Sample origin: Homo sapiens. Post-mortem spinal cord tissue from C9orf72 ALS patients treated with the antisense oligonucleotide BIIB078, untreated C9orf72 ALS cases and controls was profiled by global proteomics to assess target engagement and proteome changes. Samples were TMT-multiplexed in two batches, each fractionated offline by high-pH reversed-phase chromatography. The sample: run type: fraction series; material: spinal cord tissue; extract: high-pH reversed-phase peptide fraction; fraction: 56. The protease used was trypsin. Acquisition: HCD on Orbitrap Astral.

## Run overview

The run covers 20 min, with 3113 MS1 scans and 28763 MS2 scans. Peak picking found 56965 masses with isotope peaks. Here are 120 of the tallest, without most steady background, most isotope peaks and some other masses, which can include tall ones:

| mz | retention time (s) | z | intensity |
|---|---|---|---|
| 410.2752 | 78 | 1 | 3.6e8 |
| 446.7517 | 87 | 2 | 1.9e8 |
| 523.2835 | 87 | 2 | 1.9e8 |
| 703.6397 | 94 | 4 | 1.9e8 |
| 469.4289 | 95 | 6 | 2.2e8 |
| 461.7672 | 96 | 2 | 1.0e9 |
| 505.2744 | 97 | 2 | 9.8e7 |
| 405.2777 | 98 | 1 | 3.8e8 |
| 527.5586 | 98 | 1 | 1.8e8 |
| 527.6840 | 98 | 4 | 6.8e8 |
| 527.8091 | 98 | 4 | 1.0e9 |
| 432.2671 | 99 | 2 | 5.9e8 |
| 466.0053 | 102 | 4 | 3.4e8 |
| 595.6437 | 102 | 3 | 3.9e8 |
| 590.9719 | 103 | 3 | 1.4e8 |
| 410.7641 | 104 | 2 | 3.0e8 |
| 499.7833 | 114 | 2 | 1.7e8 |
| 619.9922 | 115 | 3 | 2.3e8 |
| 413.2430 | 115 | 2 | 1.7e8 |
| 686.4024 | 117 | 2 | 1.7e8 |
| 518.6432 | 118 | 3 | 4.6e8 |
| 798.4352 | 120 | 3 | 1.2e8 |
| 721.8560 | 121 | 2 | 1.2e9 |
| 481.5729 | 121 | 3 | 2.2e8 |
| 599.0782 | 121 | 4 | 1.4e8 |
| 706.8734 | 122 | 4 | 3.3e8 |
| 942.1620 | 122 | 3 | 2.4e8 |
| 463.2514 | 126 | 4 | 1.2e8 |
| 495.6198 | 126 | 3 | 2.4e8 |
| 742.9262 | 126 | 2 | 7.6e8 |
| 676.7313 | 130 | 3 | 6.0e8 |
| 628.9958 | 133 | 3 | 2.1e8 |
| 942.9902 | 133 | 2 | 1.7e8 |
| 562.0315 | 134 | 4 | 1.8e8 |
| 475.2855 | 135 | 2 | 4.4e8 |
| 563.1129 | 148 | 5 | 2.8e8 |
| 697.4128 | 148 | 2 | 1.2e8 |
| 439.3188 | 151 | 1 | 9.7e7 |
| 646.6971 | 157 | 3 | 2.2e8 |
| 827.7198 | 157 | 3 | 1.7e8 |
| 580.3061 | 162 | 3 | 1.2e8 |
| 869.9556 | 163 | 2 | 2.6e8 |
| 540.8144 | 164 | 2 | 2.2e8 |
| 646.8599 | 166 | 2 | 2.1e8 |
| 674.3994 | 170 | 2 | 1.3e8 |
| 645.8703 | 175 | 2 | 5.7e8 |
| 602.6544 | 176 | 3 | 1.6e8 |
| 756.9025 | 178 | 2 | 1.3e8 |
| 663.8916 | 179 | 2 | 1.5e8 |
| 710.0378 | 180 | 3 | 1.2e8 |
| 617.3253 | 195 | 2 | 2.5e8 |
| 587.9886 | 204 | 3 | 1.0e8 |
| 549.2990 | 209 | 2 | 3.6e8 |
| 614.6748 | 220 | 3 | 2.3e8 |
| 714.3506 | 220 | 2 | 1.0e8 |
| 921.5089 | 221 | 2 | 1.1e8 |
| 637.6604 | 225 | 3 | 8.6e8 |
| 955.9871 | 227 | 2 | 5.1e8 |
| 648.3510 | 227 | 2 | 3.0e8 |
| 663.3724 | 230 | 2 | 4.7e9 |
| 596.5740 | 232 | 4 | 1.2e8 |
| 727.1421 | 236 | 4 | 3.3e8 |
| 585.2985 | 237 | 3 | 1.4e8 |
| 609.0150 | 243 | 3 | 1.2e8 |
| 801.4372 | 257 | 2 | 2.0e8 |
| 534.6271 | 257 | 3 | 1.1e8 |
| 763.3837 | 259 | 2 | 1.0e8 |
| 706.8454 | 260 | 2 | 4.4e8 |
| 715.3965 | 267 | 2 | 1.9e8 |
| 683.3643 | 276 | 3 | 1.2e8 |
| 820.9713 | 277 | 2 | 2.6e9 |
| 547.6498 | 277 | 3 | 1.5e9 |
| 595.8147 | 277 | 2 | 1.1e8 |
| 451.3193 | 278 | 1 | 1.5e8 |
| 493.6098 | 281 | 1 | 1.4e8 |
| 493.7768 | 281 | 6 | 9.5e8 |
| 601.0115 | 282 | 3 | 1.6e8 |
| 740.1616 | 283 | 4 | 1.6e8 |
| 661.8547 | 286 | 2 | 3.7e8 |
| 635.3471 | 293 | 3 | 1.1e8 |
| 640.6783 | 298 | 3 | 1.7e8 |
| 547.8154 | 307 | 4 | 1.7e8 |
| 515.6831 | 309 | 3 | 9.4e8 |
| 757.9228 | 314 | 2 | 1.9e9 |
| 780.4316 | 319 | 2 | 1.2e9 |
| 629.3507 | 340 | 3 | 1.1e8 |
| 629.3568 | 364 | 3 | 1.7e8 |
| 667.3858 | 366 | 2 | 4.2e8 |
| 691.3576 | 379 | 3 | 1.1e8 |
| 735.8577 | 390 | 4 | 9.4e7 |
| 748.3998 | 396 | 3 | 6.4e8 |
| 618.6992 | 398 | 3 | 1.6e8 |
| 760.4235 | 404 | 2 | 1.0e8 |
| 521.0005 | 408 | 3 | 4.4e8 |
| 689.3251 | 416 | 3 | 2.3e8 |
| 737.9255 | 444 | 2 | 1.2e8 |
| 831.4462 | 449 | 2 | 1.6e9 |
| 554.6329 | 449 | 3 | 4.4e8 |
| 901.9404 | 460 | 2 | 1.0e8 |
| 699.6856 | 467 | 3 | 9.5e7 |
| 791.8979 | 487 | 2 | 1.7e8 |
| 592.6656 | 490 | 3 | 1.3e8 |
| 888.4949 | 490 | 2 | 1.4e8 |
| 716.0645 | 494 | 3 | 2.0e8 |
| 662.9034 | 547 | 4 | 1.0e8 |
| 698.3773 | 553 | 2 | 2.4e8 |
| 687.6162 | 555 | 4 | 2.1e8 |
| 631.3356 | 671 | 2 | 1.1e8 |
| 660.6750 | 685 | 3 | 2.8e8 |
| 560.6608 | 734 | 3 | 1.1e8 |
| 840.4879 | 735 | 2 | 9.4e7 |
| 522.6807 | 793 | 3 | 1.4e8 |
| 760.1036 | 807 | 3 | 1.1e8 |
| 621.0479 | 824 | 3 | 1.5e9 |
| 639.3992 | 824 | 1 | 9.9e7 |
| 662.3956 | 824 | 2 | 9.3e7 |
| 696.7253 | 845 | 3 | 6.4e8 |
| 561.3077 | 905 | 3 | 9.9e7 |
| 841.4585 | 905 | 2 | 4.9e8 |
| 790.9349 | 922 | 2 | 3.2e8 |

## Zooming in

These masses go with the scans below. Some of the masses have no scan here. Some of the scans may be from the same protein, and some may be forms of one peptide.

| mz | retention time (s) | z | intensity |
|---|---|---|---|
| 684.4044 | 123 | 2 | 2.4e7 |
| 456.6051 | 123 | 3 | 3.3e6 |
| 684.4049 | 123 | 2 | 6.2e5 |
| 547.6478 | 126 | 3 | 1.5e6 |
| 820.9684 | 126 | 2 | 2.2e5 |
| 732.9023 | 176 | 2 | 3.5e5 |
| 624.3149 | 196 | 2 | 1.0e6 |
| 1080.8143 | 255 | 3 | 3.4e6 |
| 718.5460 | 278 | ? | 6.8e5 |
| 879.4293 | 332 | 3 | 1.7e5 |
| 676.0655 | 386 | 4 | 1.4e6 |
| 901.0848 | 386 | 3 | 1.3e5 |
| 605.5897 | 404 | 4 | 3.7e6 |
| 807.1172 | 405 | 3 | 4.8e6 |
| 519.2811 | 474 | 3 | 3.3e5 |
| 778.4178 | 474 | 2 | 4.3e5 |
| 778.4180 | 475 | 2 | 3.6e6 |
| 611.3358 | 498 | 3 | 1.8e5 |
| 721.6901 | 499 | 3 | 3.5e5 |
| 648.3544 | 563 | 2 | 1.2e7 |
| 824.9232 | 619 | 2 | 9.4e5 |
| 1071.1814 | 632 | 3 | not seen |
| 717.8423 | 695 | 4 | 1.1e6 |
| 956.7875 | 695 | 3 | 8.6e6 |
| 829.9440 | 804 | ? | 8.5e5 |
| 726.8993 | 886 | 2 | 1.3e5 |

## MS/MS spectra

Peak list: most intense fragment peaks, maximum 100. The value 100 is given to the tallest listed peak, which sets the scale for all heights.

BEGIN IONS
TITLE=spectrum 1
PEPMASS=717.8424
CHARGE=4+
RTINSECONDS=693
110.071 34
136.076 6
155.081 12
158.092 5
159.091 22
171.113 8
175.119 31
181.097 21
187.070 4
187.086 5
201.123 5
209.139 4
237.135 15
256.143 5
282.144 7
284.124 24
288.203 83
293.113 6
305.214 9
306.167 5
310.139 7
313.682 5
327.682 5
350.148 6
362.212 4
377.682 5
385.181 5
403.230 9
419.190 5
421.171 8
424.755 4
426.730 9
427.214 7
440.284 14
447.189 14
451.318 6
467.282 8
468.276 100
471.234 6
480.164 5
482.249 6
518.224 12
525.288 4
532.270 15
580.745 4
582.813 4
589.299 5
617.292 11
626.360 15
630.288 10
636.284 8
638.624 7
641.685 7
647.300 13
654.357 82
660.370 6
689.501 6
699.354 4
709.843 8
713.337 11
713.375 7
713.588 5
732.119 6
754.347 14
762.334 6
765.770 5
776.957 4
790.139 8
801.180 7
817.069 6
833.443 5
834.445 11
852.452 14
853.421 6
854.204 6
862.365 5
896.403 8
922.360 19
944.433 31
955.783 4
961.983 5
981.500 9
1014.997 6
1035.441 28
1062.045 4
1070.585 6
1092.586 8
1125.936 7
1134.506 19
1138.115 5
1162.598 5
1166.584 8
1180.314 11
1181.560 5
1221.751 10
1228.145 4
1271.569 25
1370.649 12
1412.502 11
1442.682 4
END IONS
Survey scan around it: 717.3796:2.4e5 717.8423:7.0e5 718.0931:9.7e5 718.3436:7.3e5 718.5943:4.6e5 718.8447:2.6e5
Hits:
1. [TMTpro]-YWPTEPGEYAVHVIC[Carbamidomethyl]DDEDIR | almost certain, 99%
From: Filamin-C (FLNC, Q14315)
Explained peaks: 468.276 -> b(1), 288.203 -> y(2), 654.357 -> b(2), 110.071 -> imm(H), 175.119 -> y(1), 944.433 -> y(16)++, 1035.441 -> y(8), 1271.569 -> y(10), 284.124 -> int. EPG, 159.091 -> imm(W), 1134.506 -> y(9), 922.360 -> y(7), 237.135 -> int. VH, 532.270 -> y(4), 626.360 -> a(2), 447.189 -> int. PGEY, 440.284 -> a(1), 852.452 -> b(4), 647.300 -> y(5), 1370.649 -> y(11), 518.224 -> y(8)++, 155.081 -> int. PG, 617.292 -> int. PGEYAV, 834.445 -> b(4)-H2O, 713.337 -> p-H2O++++, 305.214 -> intact tag, 403.230 -> y(3), 981.500 -> b(5), 636.284 -> y(10)++, 421.171 -> int. GEYA, 171.113 -> int. AV, 136.076 -> imm(Y), 762.334 -> y(6), 471.234 -> int. YAVH, 293.113 -> int. EY, 713.588 -> p-NH3++++, 158.092 -> y(1)-NH3, 187.070 -> int. GE, 209.139 -> int. VH-CO

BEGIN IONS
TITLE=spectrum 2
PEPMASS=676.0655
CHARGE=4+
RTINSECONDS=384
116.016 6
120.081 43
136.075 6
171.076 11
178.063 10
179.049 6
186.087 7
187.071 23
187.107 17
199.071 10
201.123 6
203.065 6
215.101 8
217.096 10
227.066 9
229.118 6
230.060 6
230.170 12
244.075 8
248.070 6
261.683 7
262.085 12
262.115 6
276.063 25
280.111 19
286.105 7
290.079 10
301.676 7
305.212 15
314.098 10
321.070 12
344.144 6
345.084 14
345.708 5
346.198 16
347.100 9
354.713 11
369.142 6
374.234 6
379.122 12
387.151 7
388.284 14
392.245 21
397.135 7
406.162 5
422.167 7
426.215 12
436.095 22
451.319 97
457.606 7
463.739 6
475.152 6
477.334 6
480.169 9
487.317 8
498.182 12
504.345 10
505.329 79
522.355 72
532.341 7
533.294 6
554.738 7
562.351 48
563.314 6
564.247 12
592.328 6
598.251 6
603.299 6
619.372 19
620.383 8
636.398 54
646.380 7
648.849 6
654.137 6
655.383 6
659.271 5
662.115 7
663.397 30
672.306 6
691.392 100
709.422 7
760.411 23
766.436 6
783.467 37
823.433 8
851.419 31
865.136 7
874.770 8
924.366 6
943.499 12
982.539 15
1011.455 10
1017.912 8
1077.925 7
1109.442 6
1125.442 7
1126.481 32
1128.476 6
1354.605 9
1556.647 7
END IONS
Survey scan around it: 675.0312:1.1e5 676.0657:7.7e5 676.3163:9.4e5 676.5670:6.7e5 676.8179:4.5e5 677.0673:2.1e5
Hits:
1. [TMTpro]-SLGEC[Carbamidomethyl]C[Carbamidomethyl]DVEDSTTC[Carbamidomethyl]FNAK[TMTpro] | almost certain, 99%
From: Vitamin D-binding protein (GC, P02774)
Explained peaks: 691.392 -> b(4), 451.319 -> y(1), 505.329 -> b(2), 522.355 -> y(2), 636.398 -> y(3), 562.351 -> b(3), 120.081 -> imm(F), 783.467 -> y(4), 1126.481 -> b(7), 851.419 -> b(5), 663.397 -> a(4), 276.063 -> int. C[Carbamidomethyl]D, 187.071 -> int. GE, 436.095 -> int. C[Carbamidomethyl]C[Carbamidomethyl]D, 392.245 -> b(1), 619.372 -> y(3)-NH3, 187.107 -> int. DV-CO, 305.212 -> intact tag, 262.085 -> int. TC[Carbamidomethyl], 321.070 -> int. C[Carbamidomethyl]C[Carbamidomethyl], 943.499 -> y(5), 504.345 -> y(2)-H2O, 1011.455 -> b(6), 290.079 -> int. EC[Carbamidomethyl], 347.100 -> int. GEC[Carbamidomethyl], 487.317 -> b(2)-H2O, 215.101 -> int. DV, 244.075 -> int. TC[Carbamidomethyl]-H2O, 823.433 -> a(5), 186.087 -> int. NA, 1556.647 -> b(11), 261.683 -> y(2)++, 344.144 -> int. DVE, 248.070 -> int. C[Carbamidomethyl]D-CO, 201.123 -> int. VE-CO, 477.334 -> a(2), 463.739 -> y(5)-NH3++, 203.065 -> int. DS, 766.436 -> y(4)-NH3, 229.118 -> int. VE

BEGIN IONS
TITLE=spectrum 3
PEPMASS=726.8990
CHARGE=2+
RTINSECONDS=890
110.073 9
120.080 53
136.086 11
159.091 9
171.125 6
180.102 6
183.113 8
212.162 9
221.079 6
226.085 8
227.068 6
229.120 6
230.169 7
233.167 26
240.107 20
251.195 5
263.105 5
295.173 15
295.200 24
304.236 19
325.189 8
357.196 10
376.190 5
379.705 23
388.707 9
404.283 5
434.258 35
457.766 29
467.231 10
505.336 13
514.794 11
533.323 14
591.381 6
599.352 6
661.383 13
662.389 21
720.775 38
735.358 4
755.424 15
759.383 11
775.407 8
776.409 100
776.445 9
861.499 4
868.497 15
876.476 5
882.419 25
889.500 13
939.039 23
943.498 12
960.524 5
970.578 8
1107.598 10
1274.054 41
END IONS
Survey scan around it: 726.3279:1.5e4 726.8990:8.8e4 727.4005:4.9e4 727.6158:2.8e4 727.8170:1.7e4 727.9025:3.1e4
Hits:
1. [TMTpro]-EVQDLAFLDV | almost certain, 99%
From: Rap1 GTPase-GDP dissociation stimulator 1 (RAP1GDS1, P52306)
Explained peaks: 776.409 -> b(4), 120.080 -> imm(F), 434.258 -> b(1), 533.323 -> b(2), 505.336 -> a(2), 661.383 -> b(3), 889.500 -> b(5), 943.498 -> b(6)-NH3, 759.383 -> b(4)-NH3, 1107.598 -> b(7), 960.524 -> b(6), 861.499 -> a(5)

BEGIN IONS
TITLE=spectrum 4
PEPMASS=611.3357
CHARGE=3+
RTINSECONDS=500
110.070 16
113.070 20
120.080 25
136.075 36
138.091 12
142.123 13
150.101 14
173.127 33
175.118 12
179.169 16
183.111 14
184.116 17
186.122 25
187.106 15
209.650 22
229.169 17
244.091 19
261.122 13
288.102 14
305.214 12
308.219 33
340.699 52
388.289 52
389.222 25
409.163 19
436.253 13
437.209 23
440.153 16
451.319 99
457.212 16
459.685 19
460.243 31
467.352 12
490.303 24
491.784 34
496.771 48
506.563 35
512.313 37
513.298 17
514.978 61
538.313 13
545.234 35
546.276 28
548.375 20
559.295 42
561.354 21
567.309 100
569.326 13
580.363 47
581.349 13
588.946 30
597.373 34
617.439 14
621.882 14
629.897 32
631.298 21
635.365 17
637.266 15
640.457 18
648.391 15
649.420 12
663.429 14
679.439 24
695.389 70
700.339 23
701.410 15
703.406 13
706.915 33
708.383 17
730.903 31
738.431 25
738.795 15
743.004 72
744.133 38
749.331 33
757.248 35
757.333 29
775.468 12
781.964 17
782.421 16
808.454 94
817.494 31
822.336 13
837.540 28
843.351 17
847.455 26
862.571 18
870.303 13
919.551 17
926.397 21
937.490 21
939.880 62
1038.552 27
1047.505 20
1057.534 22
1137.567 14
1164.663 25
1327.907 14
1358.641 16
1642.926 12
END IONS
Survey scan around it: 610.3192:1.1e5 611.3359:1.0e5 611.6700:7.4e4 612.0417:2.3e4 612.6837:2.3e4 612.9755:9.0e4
Hits:
1. [TMTpro]-DFLQETVDEK[TMTpro] | almost certain, 99%
From: Centrosomal protein of 135 kDa (CEP135, Q66GS9)
Explained peaks: 567.309 -> b(2), 451.319 -> y(1), 808.454 -> b(4), 695.389 -> y(3), 580.363 -> y(2), 1038.552 -> b(6), 389.222 -> y(4)-NH3++, 120.080 -> imm(F), 937.490 -> b(5), 305.214 -> intact tag

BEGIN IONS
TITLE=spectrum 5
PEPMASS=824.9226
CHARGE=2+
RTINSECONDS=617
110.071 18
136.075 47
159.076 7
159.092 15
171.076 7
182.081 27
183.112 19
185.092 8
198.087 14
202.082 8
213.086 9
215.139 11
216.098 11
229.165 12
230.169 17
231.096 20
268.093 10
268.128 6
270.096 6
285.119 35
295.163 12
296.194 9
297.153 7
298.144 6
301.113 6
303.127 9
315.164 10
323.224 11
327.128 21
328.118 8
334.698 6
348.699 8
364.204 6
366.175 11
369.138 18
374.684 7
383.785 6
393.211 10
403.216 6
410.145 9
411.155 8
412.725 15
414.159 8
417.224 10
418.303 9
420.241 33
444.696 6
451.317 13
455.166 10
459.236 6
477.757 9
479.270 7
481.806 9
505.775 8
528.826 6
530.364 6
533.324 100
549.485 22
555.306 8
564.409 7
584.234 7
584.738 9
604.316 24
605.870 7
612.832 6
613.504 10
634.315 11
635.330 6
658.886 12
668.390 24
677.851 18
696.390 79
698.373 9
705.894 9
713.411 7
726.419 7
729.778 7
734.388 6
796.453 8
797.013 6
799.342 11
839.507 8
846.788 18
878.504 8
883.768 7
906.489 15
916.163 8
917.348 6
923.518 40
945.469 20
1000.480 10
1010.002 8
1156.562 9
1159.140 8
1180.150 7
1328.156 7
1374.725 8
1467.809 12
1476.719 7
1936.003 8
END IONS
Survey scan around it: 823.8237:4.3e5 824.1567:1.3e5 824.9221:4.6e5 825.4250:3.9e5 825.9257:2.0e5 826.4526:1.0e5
Hits:
1. [TMTpro]-DLYQVSNTELY | almost certain, 99%
From: Dihydropyrimidinase-related protein 3 (DPYSL3, Q14195)
Explained peaks: 533.324 -> b(2), 696.390 -> b(3), 136.075 -> imm(Y), 923.518 -> b(5), 285.119 -> int. SNT-H2O, 420.241 -> b(1), 182.081 -> y(1), 668.390 -> a(3), 906.489 -> b(5)-NH3, 295.163 -> y(2), 315.164 -> int. QVS, 303.127 -> int. SNT, 297.153 -> int. QVS-H2O

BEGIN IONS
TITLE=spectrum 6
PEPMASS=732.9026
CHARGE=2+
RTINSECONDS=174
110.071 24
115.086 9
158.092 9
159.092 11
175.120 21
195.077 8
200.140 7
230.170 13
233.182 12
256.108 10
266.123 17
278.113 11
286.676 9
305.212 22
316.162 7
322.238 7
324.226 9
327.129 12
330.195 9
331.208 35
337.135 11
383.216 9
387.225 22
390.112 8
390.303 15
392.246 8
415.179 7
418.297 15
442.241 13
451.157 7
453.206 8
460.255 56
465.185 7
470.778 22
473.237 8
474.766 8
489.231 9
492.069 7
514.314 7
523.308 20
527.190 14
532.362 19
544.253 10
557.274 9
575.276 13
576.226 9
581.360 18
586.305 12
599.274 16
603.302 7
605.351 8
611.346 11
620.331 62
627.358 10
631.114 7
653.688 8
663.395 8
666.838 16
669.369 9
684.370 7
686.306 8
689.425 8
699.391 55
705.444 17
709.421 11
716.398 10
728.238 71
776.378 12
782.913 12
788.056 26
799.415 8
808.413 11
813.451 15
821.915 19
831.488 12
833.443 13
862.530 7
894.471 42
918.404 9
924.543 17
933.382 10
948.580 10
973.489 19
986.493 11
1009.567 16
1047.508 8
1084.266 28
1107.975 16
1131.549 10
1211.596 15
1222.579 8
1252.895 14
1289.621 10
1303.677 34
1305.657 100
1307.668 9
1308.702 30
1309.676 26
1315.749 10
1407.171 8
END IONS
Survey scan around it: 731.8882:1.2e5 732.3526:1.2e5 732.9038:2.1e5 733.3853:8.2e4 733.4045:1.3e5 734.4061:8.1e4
Hits:
1. [TMTpro]-LSGTQVDEGVR | highly likely, 85%
From: Dihydropyrimidinase-related protein 3 (DPYSL3, Q14195)
Explained peaks: 460.255 -> y(4), 331.208 -> y(3), 305.212 -> intact tag, 175.120 -> y(1), 390.303 -> a(1), 418.297 -> b(1), 442.241 -> y(4)-H2O, 575.276 -> y(5), 557.274 -> y(5)-H2O, 158.092 -> y(1)-NH3, 663.395 -> b(4), 1047.508 -> y(10)

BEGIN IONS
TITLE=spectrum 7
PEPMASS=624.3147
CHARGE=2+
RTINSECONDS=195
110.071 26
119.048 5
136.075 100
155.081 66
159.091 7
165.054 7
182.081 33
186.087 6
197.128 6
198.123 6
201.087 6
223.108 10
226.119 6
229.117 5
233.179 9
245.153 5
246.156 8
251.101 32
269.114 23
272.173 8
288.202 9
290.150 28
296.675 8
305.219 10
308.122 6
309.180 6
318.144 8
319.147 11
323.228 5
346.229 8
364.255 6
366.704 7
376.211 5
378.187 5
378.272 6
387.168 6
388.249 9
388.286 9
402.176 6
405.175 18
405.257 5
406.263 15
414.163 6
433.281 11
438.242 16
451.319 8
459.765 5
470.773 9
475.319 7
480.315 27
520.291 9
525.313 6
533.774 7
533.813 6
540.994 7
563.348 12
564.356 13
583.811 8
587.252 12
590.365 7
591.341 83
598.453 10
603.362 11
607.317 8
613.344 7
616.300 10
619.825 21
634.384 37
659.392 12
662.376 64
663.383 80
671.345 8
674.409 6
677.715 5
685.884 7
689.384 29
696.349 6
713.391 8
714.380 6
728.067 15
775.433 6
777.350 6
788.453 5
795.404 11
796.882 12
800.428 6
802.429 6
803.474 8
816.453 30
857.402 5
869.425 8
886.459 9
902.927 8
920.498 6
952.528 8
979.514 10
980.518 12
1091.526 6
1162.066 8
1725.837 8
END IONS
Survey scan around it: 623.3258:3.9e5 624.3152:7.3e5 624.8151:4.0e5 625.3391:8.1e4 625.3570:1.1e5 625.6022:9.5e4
Hits:
1. [TMTpro]-TGQAPGYSY | almost certain, 99%
From: Cytochrome c (CYCS, P99999)
Explained peaks: 136.075 -> imm(Y), 591.341 -> b(3), 662.376 -> b(4), 634.384 -> a(4), 182.081 -> y(1), 251.101 -> y(2)-H2O, 816.453 -> b(6), 269.114 -> y(2), 405.175 -> int. PGYS, 406.263 -> b(1), 563.348 -> a(3), 980.518 -> b(7) isotope, 979.514 -> b(7), 318.144 -> int. PGY, 226.119 -> int. APG, 414.163 -> y(3)-H2O, 378.272 -> a(1), 308.122 -> int. GYS, 788.453 -> a(6)

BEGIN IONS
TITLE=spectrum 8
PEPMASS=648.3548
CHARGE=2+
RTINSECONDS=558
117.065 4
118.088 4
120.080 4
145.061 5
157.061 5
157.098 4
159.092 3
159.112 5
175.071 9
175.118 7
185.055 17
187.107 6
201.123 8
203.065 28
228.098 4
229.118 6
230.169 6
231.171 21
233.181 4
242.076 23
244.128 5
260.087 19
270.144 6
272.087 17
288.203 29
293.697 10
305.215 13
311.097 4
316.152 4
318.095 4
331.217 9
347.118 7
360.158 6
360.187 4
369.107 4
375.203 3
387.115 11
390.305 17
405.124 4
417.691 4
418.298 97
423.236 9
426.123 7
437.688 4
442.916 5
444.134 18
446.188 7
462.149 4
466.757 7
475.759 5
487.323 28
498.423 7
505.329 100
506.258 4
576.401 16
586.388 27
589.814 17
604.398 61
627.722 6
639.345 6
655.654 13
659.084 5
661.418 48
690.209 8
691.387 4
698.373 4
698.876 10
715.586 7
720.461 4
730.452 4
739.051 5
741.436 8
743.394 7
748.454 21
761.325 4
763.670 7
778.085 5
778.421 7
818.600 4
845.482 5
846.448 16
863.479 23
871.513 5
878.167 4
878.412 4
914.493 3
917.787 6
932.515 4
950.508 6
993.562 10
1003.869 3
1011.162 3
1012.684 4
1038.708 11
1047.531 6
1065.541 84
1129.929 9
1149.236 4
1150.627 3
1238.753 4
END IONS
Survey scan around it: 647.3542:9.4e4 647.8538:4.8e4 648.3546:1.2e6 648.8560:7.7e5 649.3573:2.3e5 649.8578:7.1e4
Hits:
1. [TMTpro]-ISVGSDSDLV | almost certain, 99%
From: Dihydropyrimidinase-related protein 3 (DPYSL3, Q14195)
Explained peaks: 505.329 -> b(2), 418.298 -> b(1), 1065.541 -> b(8), 604.398 -> b(3), 661.418 -> b(4), 487.323 -> b(2)-H2O, 203.065 -> int. SD, 586.388 -> b(3)-H2O, 863.479 -> b(6), 242.076 -> int. GSD-H2O, 748.454 -> b(5), 231.171 -> y(2), 260.087 -> int. GSD, 185.055 -> int. SD-H2O, 390.305 -> a(1), 576.401 -> a(3), 305.215 -> intact tag, 175.071 -> int. SD-CO, 201.123 -> int. DL-CO, 347.118 -> int. GSDS, 229.118 -> int. DL, 639.345 -> p-H2O++, 187.107 -> int. SV, 950.508 -> b(7), 1047.531 -> b(8)-H2O, 244.128 -> int. SVG, 145.061 -> int. GS, 159.112 -> int. SV-CO, 878.412 -> y(9), 316.152 -> int. SDL, 157.098 -> int. VG, 117.065 -> int. GS-CO, 318.095 -> int. DSD, 405.124 -> int. SDSD, 730.452 -> b(5)-H2O, 118.088 -> y(1), 720.461 -> a(5)

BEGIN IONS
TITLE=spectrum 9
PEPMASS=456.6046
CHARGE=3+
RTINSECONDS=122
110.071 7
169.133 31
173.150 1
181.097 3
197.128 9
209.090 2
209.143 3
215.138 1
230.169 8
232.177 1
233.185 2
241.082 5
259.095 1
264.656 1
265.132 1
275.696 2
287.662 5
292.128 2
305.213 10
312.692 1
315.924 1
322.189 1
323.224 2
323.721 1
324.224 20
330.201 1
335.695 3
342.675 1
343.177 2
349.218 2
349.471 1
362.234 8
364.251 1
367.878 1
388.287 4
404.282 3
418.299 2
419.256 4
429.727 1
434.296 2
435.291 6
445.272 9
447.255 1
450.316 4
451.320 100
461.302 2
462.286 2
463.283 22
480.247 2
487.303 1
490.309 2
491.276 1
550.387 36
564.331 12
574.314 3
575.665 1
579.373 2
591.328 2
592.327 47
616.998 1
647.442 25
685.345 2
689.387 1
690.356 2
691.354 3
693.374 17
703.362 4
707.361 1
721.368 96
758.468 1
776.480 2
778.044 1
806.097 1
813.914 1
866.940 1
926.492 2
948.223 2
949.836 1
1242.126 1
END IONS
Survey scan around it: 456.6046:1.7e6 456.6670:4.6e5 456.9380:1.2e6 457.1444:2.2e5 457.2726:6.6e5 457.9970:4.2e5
Hits:
1. [TMTpro]-GTEEPVK[TMTpro] | highly likely, 95%
From: Filamin-C (FLNC, Q14315)
Explained peaks: 451.320 -> y(1), 721.368 -> b(4), 592.327 -> b(3), 550.387 -> y(2), 169.133 -> int. PV-CO, 647.442 -> y(3), 463.283 -> b(2), 324.224 -> y(3)++, 693.374 -> a(4), 564.331 -> a(3), 305.213 -> intact tag, 445.272 -> b(2)-H2O, 197.128 -> int. PV, 362.234 -> b(1), 435.291 -> a(2), 703.362 -> b(4)-H2O, 574.314 -> b(3)-H2O, 275.696 -> y(2)++, 776.480 -> y(4), 434.296 -> y(1)-NH3, 758.468 -> y(4)-H2O

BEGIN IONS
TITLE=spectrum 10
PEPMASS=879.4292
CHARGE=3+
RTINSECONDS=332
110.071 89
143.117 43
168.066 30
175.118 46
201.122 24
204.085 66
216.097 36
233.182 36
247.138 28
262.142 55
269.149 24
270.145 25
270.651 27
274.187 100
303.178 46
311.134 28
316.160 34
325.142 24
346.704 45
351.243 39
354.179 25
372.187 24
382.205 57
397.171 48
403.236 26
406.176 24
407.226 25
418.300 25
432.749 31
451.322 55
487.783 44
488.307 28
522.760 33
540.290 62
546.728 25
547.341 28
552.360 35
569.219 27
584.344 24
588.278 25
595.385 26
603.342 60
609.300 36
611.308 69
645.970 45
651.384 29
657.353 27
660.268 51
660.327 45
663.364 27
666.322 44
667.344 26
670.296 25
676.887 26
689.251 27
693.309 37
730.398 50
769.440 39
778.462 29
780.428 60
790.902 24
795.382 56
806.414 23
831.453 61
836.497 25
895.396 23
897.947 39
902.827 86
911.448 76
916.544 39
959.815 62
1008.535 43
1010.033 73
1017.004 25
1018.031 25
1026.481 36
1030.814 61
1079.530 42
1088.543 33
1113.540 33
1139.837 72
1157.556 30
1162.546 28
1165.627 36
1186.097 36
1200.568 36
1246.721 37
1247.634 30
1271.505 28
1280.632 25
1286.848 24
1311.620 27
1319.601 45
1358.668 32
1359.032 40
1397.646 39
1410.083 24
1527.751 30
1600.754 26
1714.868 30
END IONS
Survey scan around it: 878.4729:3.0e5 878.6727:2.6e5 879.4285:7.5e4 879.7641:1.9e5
Hits:
1. [TMTpro]-M[Oxidation]SQIDISSGSGLNDGQWHEVR | almost certain, 99%
From: Contactin-associated protein-like 2 (CNTNAP2, Q9UHC6)
Explained peaks: 274.187 -> y(2), 110.071 -> imm(H), 911.448 -> y(7), 540.290 -> y(4), 831.453 -> b(5)-CH4SO, 603.342 -> b(3)-CH4SO, 780.428 -> b(4), 175.118 -> y(1), 1008.535 -> b(6), 1397.646 -> y(12), 1026.481 -> y(8), 270.651 -> y(4)++, 403.236 -> y(3), 667.344 -> b(3)

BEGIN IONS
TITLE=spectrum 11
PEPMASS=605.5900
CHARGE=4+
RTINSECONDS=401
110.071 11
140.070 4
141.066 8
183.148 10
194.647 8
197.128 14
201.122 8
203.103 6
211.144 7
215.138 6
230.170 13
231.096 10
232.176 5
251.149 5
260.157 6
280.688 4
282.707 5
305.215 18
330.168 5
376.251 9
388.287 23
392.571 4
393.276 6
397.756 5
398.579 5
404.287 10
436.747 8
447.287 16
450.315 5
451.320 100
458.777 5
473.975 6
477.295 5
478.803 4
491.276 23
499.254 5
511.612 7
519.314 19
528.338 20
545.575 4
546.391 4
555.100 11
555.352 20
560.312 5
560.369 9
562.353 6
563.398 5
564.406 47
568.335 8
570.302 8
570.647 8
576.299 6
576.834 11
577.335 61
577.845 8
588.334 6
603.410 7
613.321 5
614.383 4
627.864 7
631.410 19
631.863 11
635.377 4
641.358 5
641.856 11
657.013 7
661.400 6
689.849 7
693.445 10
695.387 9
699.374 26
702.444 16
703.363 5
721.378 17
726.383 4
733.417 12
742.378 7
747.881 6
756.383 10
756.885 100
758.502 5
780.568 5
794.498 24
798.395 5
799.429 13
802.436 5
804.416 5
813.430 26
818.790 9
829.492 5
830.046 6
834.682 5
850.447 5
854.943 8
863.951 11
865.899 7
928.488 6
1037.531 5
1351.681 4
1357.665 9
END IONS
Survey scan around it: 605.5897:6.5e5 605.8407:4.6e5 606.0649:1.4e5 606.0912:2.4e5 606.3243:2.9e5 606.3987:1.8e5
Hits:
1. [TMTpro]-VDSDK[TMTpro]EDDITELK[TMTpro] | almost certain, 99%
From: Rap1 GTPase-GDP dissociation stimulator 1 (RAP1GDS1, P52306)
Explained peaks: 756.885 -> b(8)++, 451.320 -> y(1), 577.335 -> b(5)++, 564.406 -> y(2), 699.374 -> b(7)++, 813.430 -> b(9)++, 794.498 -> y(4), 519.314 -> b(2), 305.215 -> intact tag, 721.378 -> b(4), 197.128 -> int. IT-H2O, 863.951 -> b(10)++, 641.856 -> b(6)++, 693.445 -> y(3), 231.096 -> int. TE, 404.287 -> b(1), 568.335 -> b(5)-H2O++, 854.943 -> b(10)-H2O++, 203.103 -> int. TE-CO, 928.488 -> b(11)++, 747.881 -> b(8)-H2O++, 562.353 -> int. K[TMTpro]E, 215.138 -> int. IT, 588.334 -> b(3)-H2O, 330.168 -> int. DIT, 703.363 -> b(4)-H2O, 560.312 -> y(7)-H2O++, 804.416 -> b(9)-H2O++, 397.756 -> y(4)++, 282.707 -> y(2)++, 546.391 -> y(2)-H2O

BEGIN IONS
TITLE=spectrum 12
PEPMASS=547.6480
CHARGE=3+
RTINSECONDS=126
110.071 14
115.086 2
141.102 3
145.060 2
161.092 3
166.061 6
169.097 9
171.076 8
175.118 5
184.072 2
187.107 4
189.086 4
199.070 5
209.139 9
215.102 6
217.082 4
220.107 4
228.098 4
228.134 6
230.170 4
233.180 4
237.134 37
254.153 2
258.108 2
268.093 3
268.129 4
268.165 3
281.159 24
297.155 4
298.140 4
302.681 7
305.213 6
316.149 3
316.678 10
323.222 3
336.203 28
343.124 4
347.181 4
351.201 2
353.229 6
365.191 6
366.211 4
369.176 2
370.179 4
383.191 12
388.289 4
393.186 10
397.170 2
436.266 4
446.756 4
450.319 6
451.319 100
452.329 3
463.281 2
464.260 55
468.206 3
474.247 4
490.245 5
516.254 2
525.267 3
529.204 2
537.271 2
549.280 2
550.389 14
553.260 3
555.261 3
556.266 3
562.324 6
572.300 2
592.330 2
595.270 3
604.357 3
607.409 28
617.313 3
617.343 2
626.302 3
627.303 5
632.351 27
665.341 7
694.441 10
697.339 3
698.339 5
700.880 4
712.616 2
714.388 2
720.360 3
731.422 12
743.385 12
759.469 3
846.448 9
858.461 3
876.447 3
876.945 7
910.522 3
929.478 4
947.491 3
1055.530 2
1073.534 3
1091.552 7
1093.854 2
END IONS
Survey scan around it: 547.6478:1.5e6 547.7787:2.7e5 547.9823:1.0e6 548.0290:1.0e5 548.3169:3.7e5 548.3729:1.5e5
Hits:
1. VHVQPAVDTSGVK[TMTpro] | almost certain, 99%
From: Filamin-C (FLNC, Q14315)
Explained peaks: 451.319 -> y(1), 464.260 -> b(4), 237.134 -> b(2), 336.203 -> b(3), 607.409 -> y(3), 632.351 -> b(6), 281.159 -> b(5)++, 550.389 -> y(2), 110.071 -> imm(H), 731.422 -> b(7), 383.191 -> int. PAVD, 694.441 -> y(4), 316.678 -> b(6)++, 209.139 -> a(2), 169.097 -> int. PA, 846.448 -> b(8), 171.076 -> int. TS-H2O, 1091.552 -> b(11), 228.134 -> int. VQ, 215.102 -> int. VD, 365.191 -> int. HVQ, 305.213 -> intact tag, 199.070 -> int. DT-H2O, 436.266 -> a(4), 929.478 -> b(9)-H2O, 217.082 -> int. DT, 187.107 -> int. VD-CO, 189.086 -> int. TS, 298.140 -> int. VDT-H2O, 446.756 -> y(6)-H2O++, 366.211 -> b(7)++, 474.247 -> b(9)++, 297.155 -> int. QPA, 316.149 -> int. VDT, 161.092 -> int. TS-CO, 268.165 -> int. PAV, 910.522 -> y(6), 141.102 -> int. PA-CO, 947.491 -> b(9), 1073.534 -> b(11)-H2O, 604.357 -> a(6), 714.388 -> b(7)-NH3, 537.271 -> b(11)-H2O++, 145.060 -> int. SG

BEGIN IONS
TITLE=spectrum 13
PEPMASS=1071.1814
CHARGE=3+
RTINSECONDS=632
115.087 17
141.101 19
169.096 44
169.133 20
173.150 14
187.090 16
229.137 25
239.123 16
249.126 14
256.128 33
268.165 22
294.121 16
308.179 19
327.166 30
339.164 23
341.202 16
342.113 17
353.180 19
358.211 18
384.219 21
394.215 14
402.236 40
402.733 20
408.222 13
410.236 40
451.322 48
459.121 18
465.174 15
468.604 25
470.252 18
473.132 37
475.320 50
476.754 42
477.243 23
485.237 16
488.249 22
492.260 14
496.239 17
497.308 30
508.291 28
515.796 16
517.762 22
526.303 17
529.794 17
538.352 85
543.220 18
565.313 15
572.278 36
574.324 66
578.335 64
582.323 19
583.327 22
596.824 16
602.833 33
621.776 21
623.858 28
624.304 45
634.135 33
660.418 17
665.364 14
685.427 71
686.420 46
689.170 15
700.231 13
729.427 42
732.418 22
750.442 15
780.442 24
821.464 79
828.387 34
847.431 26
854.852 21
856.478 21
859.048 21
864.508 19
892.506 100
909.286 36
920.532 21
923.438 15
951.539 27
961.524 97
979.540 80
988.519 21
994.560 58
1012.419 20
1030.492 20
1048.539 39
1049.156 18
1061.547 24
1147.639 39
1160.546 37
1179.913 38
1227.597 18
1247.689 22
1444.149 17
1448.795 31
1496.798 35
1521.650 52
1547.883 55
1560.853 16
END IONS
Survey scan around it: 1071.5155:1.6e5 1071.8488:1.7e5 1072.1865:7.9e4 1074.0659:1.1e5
Hits:
1. [TMTpro]-GISTSAASPAVGTVGMDMDEDDDFSK[TMTpro] | highly likely, 90%
From: Apolipoprotein B-100 (APOB, P04114)
Explained peaks: 892.506 -> b(7), 961.524 -> b(8)-H2O, 538.352 -> y(2), 979.540 -> b(8), 821.464 -> b(6), 685.427 -> y(3), 475.320 -> b(2), 451.322 -> y(1), 1147.639 -> b(10), 256.128 -> int. ASP, 327.166 -> int. AASP, 951.539 -> a(8), 732.418 -> b(5)-H2O, 268.165 -> int. PAV, 854.852 -> y(12)++, 1030.492 -> y(6), 864.508 -> a(7), 1560.853 -> b(15), 750.442 -> b(5)

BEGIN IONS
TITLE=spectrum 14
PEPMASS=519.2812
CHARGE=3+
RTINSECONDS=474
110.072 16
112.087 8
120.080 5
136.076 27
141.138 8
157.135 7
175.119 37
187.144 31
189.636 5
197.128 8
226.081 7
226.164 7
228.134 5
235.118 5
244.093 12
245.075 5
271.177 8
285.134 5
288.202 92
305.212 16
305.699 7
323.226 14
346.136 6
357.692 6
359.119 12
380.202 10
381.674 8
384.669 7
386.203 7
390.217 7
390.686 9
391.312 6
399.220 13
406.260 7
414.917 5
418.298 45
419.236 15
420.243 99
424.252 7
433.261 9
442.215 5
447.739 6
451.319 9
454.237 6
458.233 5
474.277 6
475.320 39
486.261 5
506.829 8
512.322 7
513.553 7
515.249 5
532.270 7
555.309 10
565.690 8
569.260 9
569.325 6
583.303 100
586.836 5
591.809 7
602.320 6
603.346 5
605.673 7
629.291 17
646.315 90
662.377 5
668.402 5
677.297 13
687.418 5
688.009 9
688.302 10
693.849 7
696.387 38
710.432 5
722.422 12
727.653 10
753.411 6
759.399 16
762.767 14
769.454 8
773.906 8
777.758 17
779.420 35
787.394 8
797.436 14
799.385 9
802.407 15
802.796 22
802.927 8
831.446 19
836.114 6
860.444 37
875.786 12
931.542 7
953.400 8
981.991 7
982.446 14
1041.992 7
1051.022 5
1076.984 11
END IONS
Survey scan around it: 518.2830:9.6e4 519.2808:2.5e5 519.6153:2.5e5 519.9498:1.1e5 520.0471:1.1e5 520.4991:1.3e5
Hits:
1. [TMTpro]-DYLTLNEDLR | almost certain, 99%
From: HLA class I histocompatibility antigen, alpha chain E (HLA-E, P13747)
Explained peaks: 583.303 -> b(2), 420.243 -> b(1), 288.202 -> y(2), 646.315 -> y(5), 696.387 -> b(3), 175.119 -> y(1), 860.444 -> y(7), 779.420 -> b(4)-H2O, 136.076 -> imm(Y), 629.291 -> y(5)-NH3, 759.399 -> y(6), 305.212 -> intact tag, 797.436 -> b(4), 244.093 -> int. NE, 359.119 -> int. NED, 555.309 -> a(2), 380.202 -> y(6)++, 271.177 -> y(2)-NH3, 112.087 -> imm(R-NH3), 532.270 -> y(4), 226.081 -> int. NE-H2O, 386.203 -> y(3)-NH3, 515.249 -> y(4)-NH3, 228.134 -> int. LN, 245.075 -> int. ED

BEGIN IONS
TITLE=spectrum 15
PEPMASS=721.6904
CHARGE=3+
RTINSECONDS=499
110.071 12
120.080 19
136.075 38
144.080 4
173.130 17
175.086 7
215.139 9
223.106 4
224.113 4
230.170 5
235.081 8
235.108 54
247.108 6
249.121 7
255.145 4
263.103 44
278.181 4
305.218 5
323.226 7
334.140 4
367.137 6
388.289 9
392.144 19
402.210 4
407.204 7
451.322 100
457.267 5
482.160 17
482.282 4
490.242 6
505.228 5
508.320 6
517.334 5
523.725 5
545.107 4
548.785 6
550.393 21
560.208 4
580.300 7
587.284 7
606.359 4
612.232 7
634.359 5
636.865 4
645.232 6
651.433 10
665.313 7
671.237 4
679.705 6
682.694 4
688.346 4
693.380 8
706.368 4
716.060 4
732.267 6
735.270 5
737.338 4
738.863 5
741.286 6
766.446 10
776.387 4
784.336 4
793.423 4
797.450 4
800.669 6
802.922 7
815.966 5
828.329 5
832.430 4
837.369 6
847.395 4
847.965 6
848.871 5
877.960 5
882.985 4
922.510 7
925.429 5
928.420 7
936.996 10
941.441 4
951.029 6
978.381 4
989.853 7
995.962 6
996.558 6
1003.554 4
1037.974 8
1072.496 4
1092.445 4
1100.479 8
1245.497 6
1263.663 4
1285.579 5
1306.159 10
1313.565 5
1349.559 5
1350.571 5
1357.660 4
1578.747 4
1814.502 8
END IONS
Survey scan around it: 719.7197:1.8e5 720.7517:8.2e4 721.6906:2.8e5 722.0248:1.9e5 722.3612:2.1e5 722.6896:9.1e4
Hits:
1. DFEIIDNHDYSYTVK[TMTpro] | almost certain, 99%
From: Filamin-C (FLNC, Q14315)
Explained peaks: 451.322 -> y(1), 235.108 -> a(2), 263.103 -> b(2), 136.075 -> imm(Y), 550.393 -> y(2), 120.080 -> imm(F), 392.144 -> b(3), 482.160 -> int. DNHD, 110.071 -> imm(H), 651.433 -> y(3), 367.137 -> int. DNH, 1245.497 -> b(10)-NH3, 1350.571 -> b(11) isotope, 505.228 -> b(4), 877.960 -> y(12)-NH3++, 1349.559 -> b(11), 847.395 -> b(7)

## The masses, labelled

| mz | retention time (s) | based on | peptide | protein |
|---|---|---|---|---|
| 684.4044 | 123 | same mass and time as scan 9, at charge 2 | [TMTpro]-GTEEPVK[TMTpro] | FLNC |
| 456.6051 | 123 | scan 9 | [TMTpro]-GTEEPVK[TMTpro] | FLNC |
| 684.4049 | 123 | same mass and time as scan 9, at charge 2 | [TMTpro]-GTEEPVK[TMTpro] | FLNC |
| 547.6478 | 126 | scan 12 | VHVQPAVDTSGVK[TMTpro] | FLNC |
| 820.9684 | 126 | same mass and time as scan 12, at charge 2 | VHVQPAVDTSGVK[TMTpro] | FLNC |
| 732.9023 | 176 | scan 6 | [TMTpro]-LSGTQVDEGVR | DPYSL3 |
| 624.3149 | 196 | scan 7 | [TMTpro]-TGQAPGYSY | CYCS |
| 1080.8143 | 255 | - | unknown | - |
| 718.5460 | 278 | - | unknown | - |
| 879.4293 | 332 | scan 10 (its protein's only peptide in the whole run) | [TMTpro]-M[Oxidation]SQIDISSGSGLNDGQWHEVR | CNTNAP2 (rests on one peptide) |
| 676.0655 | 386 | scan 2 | [TMTpro]-SLGEC[Carbamidomethyl]C[Carbamidomethyl]DVEDSTTC[Carbamidomethyl]FNAK[TMTpro] | GC |
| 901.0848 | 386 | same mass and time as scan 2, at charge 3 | [TMTpro]-SLGEC[Carbamidomethyl]C[Carbamidomethyl]DVEDSTTC[Carbamidomethyl]FNAK[TMTpro] | GC |
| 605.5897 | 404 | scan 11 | [TMTpro]-VDSDK[TMTpro]EDDITELK[TMTpro] | RAP1GDS1 |
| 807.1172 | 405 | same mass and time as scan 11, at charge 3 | [TMTpro]-VDSDK[TMTpro]EDDITELK[TMTpro] | RAP1GDS1 |
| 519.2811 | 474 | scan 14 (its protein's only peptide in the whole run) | [TMTpro]-DYLTLNEDLR | HLA-E (rests on one peptide) |
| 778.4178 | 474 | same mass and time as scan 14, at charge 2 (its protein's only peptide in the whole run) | [TMTpro]-DYLTLNEDLR | HLA-E (rests on one peptide) |
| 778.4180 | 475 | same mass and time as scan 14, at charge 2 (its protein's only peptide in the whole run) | [TMTpro]-DYLTLNEDLR | HLA-E (rests on one peptide) |
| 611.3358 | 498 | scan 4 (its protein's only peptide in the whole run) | [TMTpro]-DFLQETVDEK[TMTpro] | CEP135 (rests on one peptide) |
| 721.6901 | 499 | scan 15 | DFEIIDNHDYSYTVK[TMTpro] | FLNC |
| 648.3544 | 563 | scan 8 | [TMTpro]-ISVGSDSDLV | DPYSL3 |
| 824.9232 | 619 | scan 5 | [TMTpro]-DLYQVSNTELY | DPYSL3 |
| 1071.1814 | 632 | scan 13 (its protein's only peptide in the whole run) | [TMTpro]-GISTSAASPAVGTVGMDMDEDDDFSK[TMTpro] | APOB (rests on one peptide) |
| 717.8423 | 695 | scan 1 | [TMTpro]-YWPTEPGEYAVHVIC[Carbamidomethyl]DDEDIR | FLNC |
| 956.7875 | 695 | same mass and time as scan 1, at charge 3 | [TMTpro]-YWPTEPGEYAVHVIC[Carbamidomethyl]DDEDIR | FLNC |
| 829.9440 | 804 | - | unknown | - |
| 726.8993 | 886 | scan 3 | [TMTpro]-EVQDLAFLDV | RAP1GDS1 |

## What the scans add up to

- Scans 1, 9, 12 and 15: 4 peptides of Filamin-C (FLNC, Q14315). These scans cover residues 518-524, 630-650, 917-931 and 1242-1254 of its 2725 residues.
- Scans 3 and 11: 2 peptides of Rap1 GTPase-GDP dissociation stimulator 1 (RAP1GDS1, P52306). These scans cover residues 278-290 and 571-580 of its 607 residues.
- Scans 5, 6 and 8: 3 peptides of Dihydropyrimidinase-related protein 3 (DPYSL3, Q14195). These scans cover residues 172-182, 401-410 and 540-550 of its 570 residues.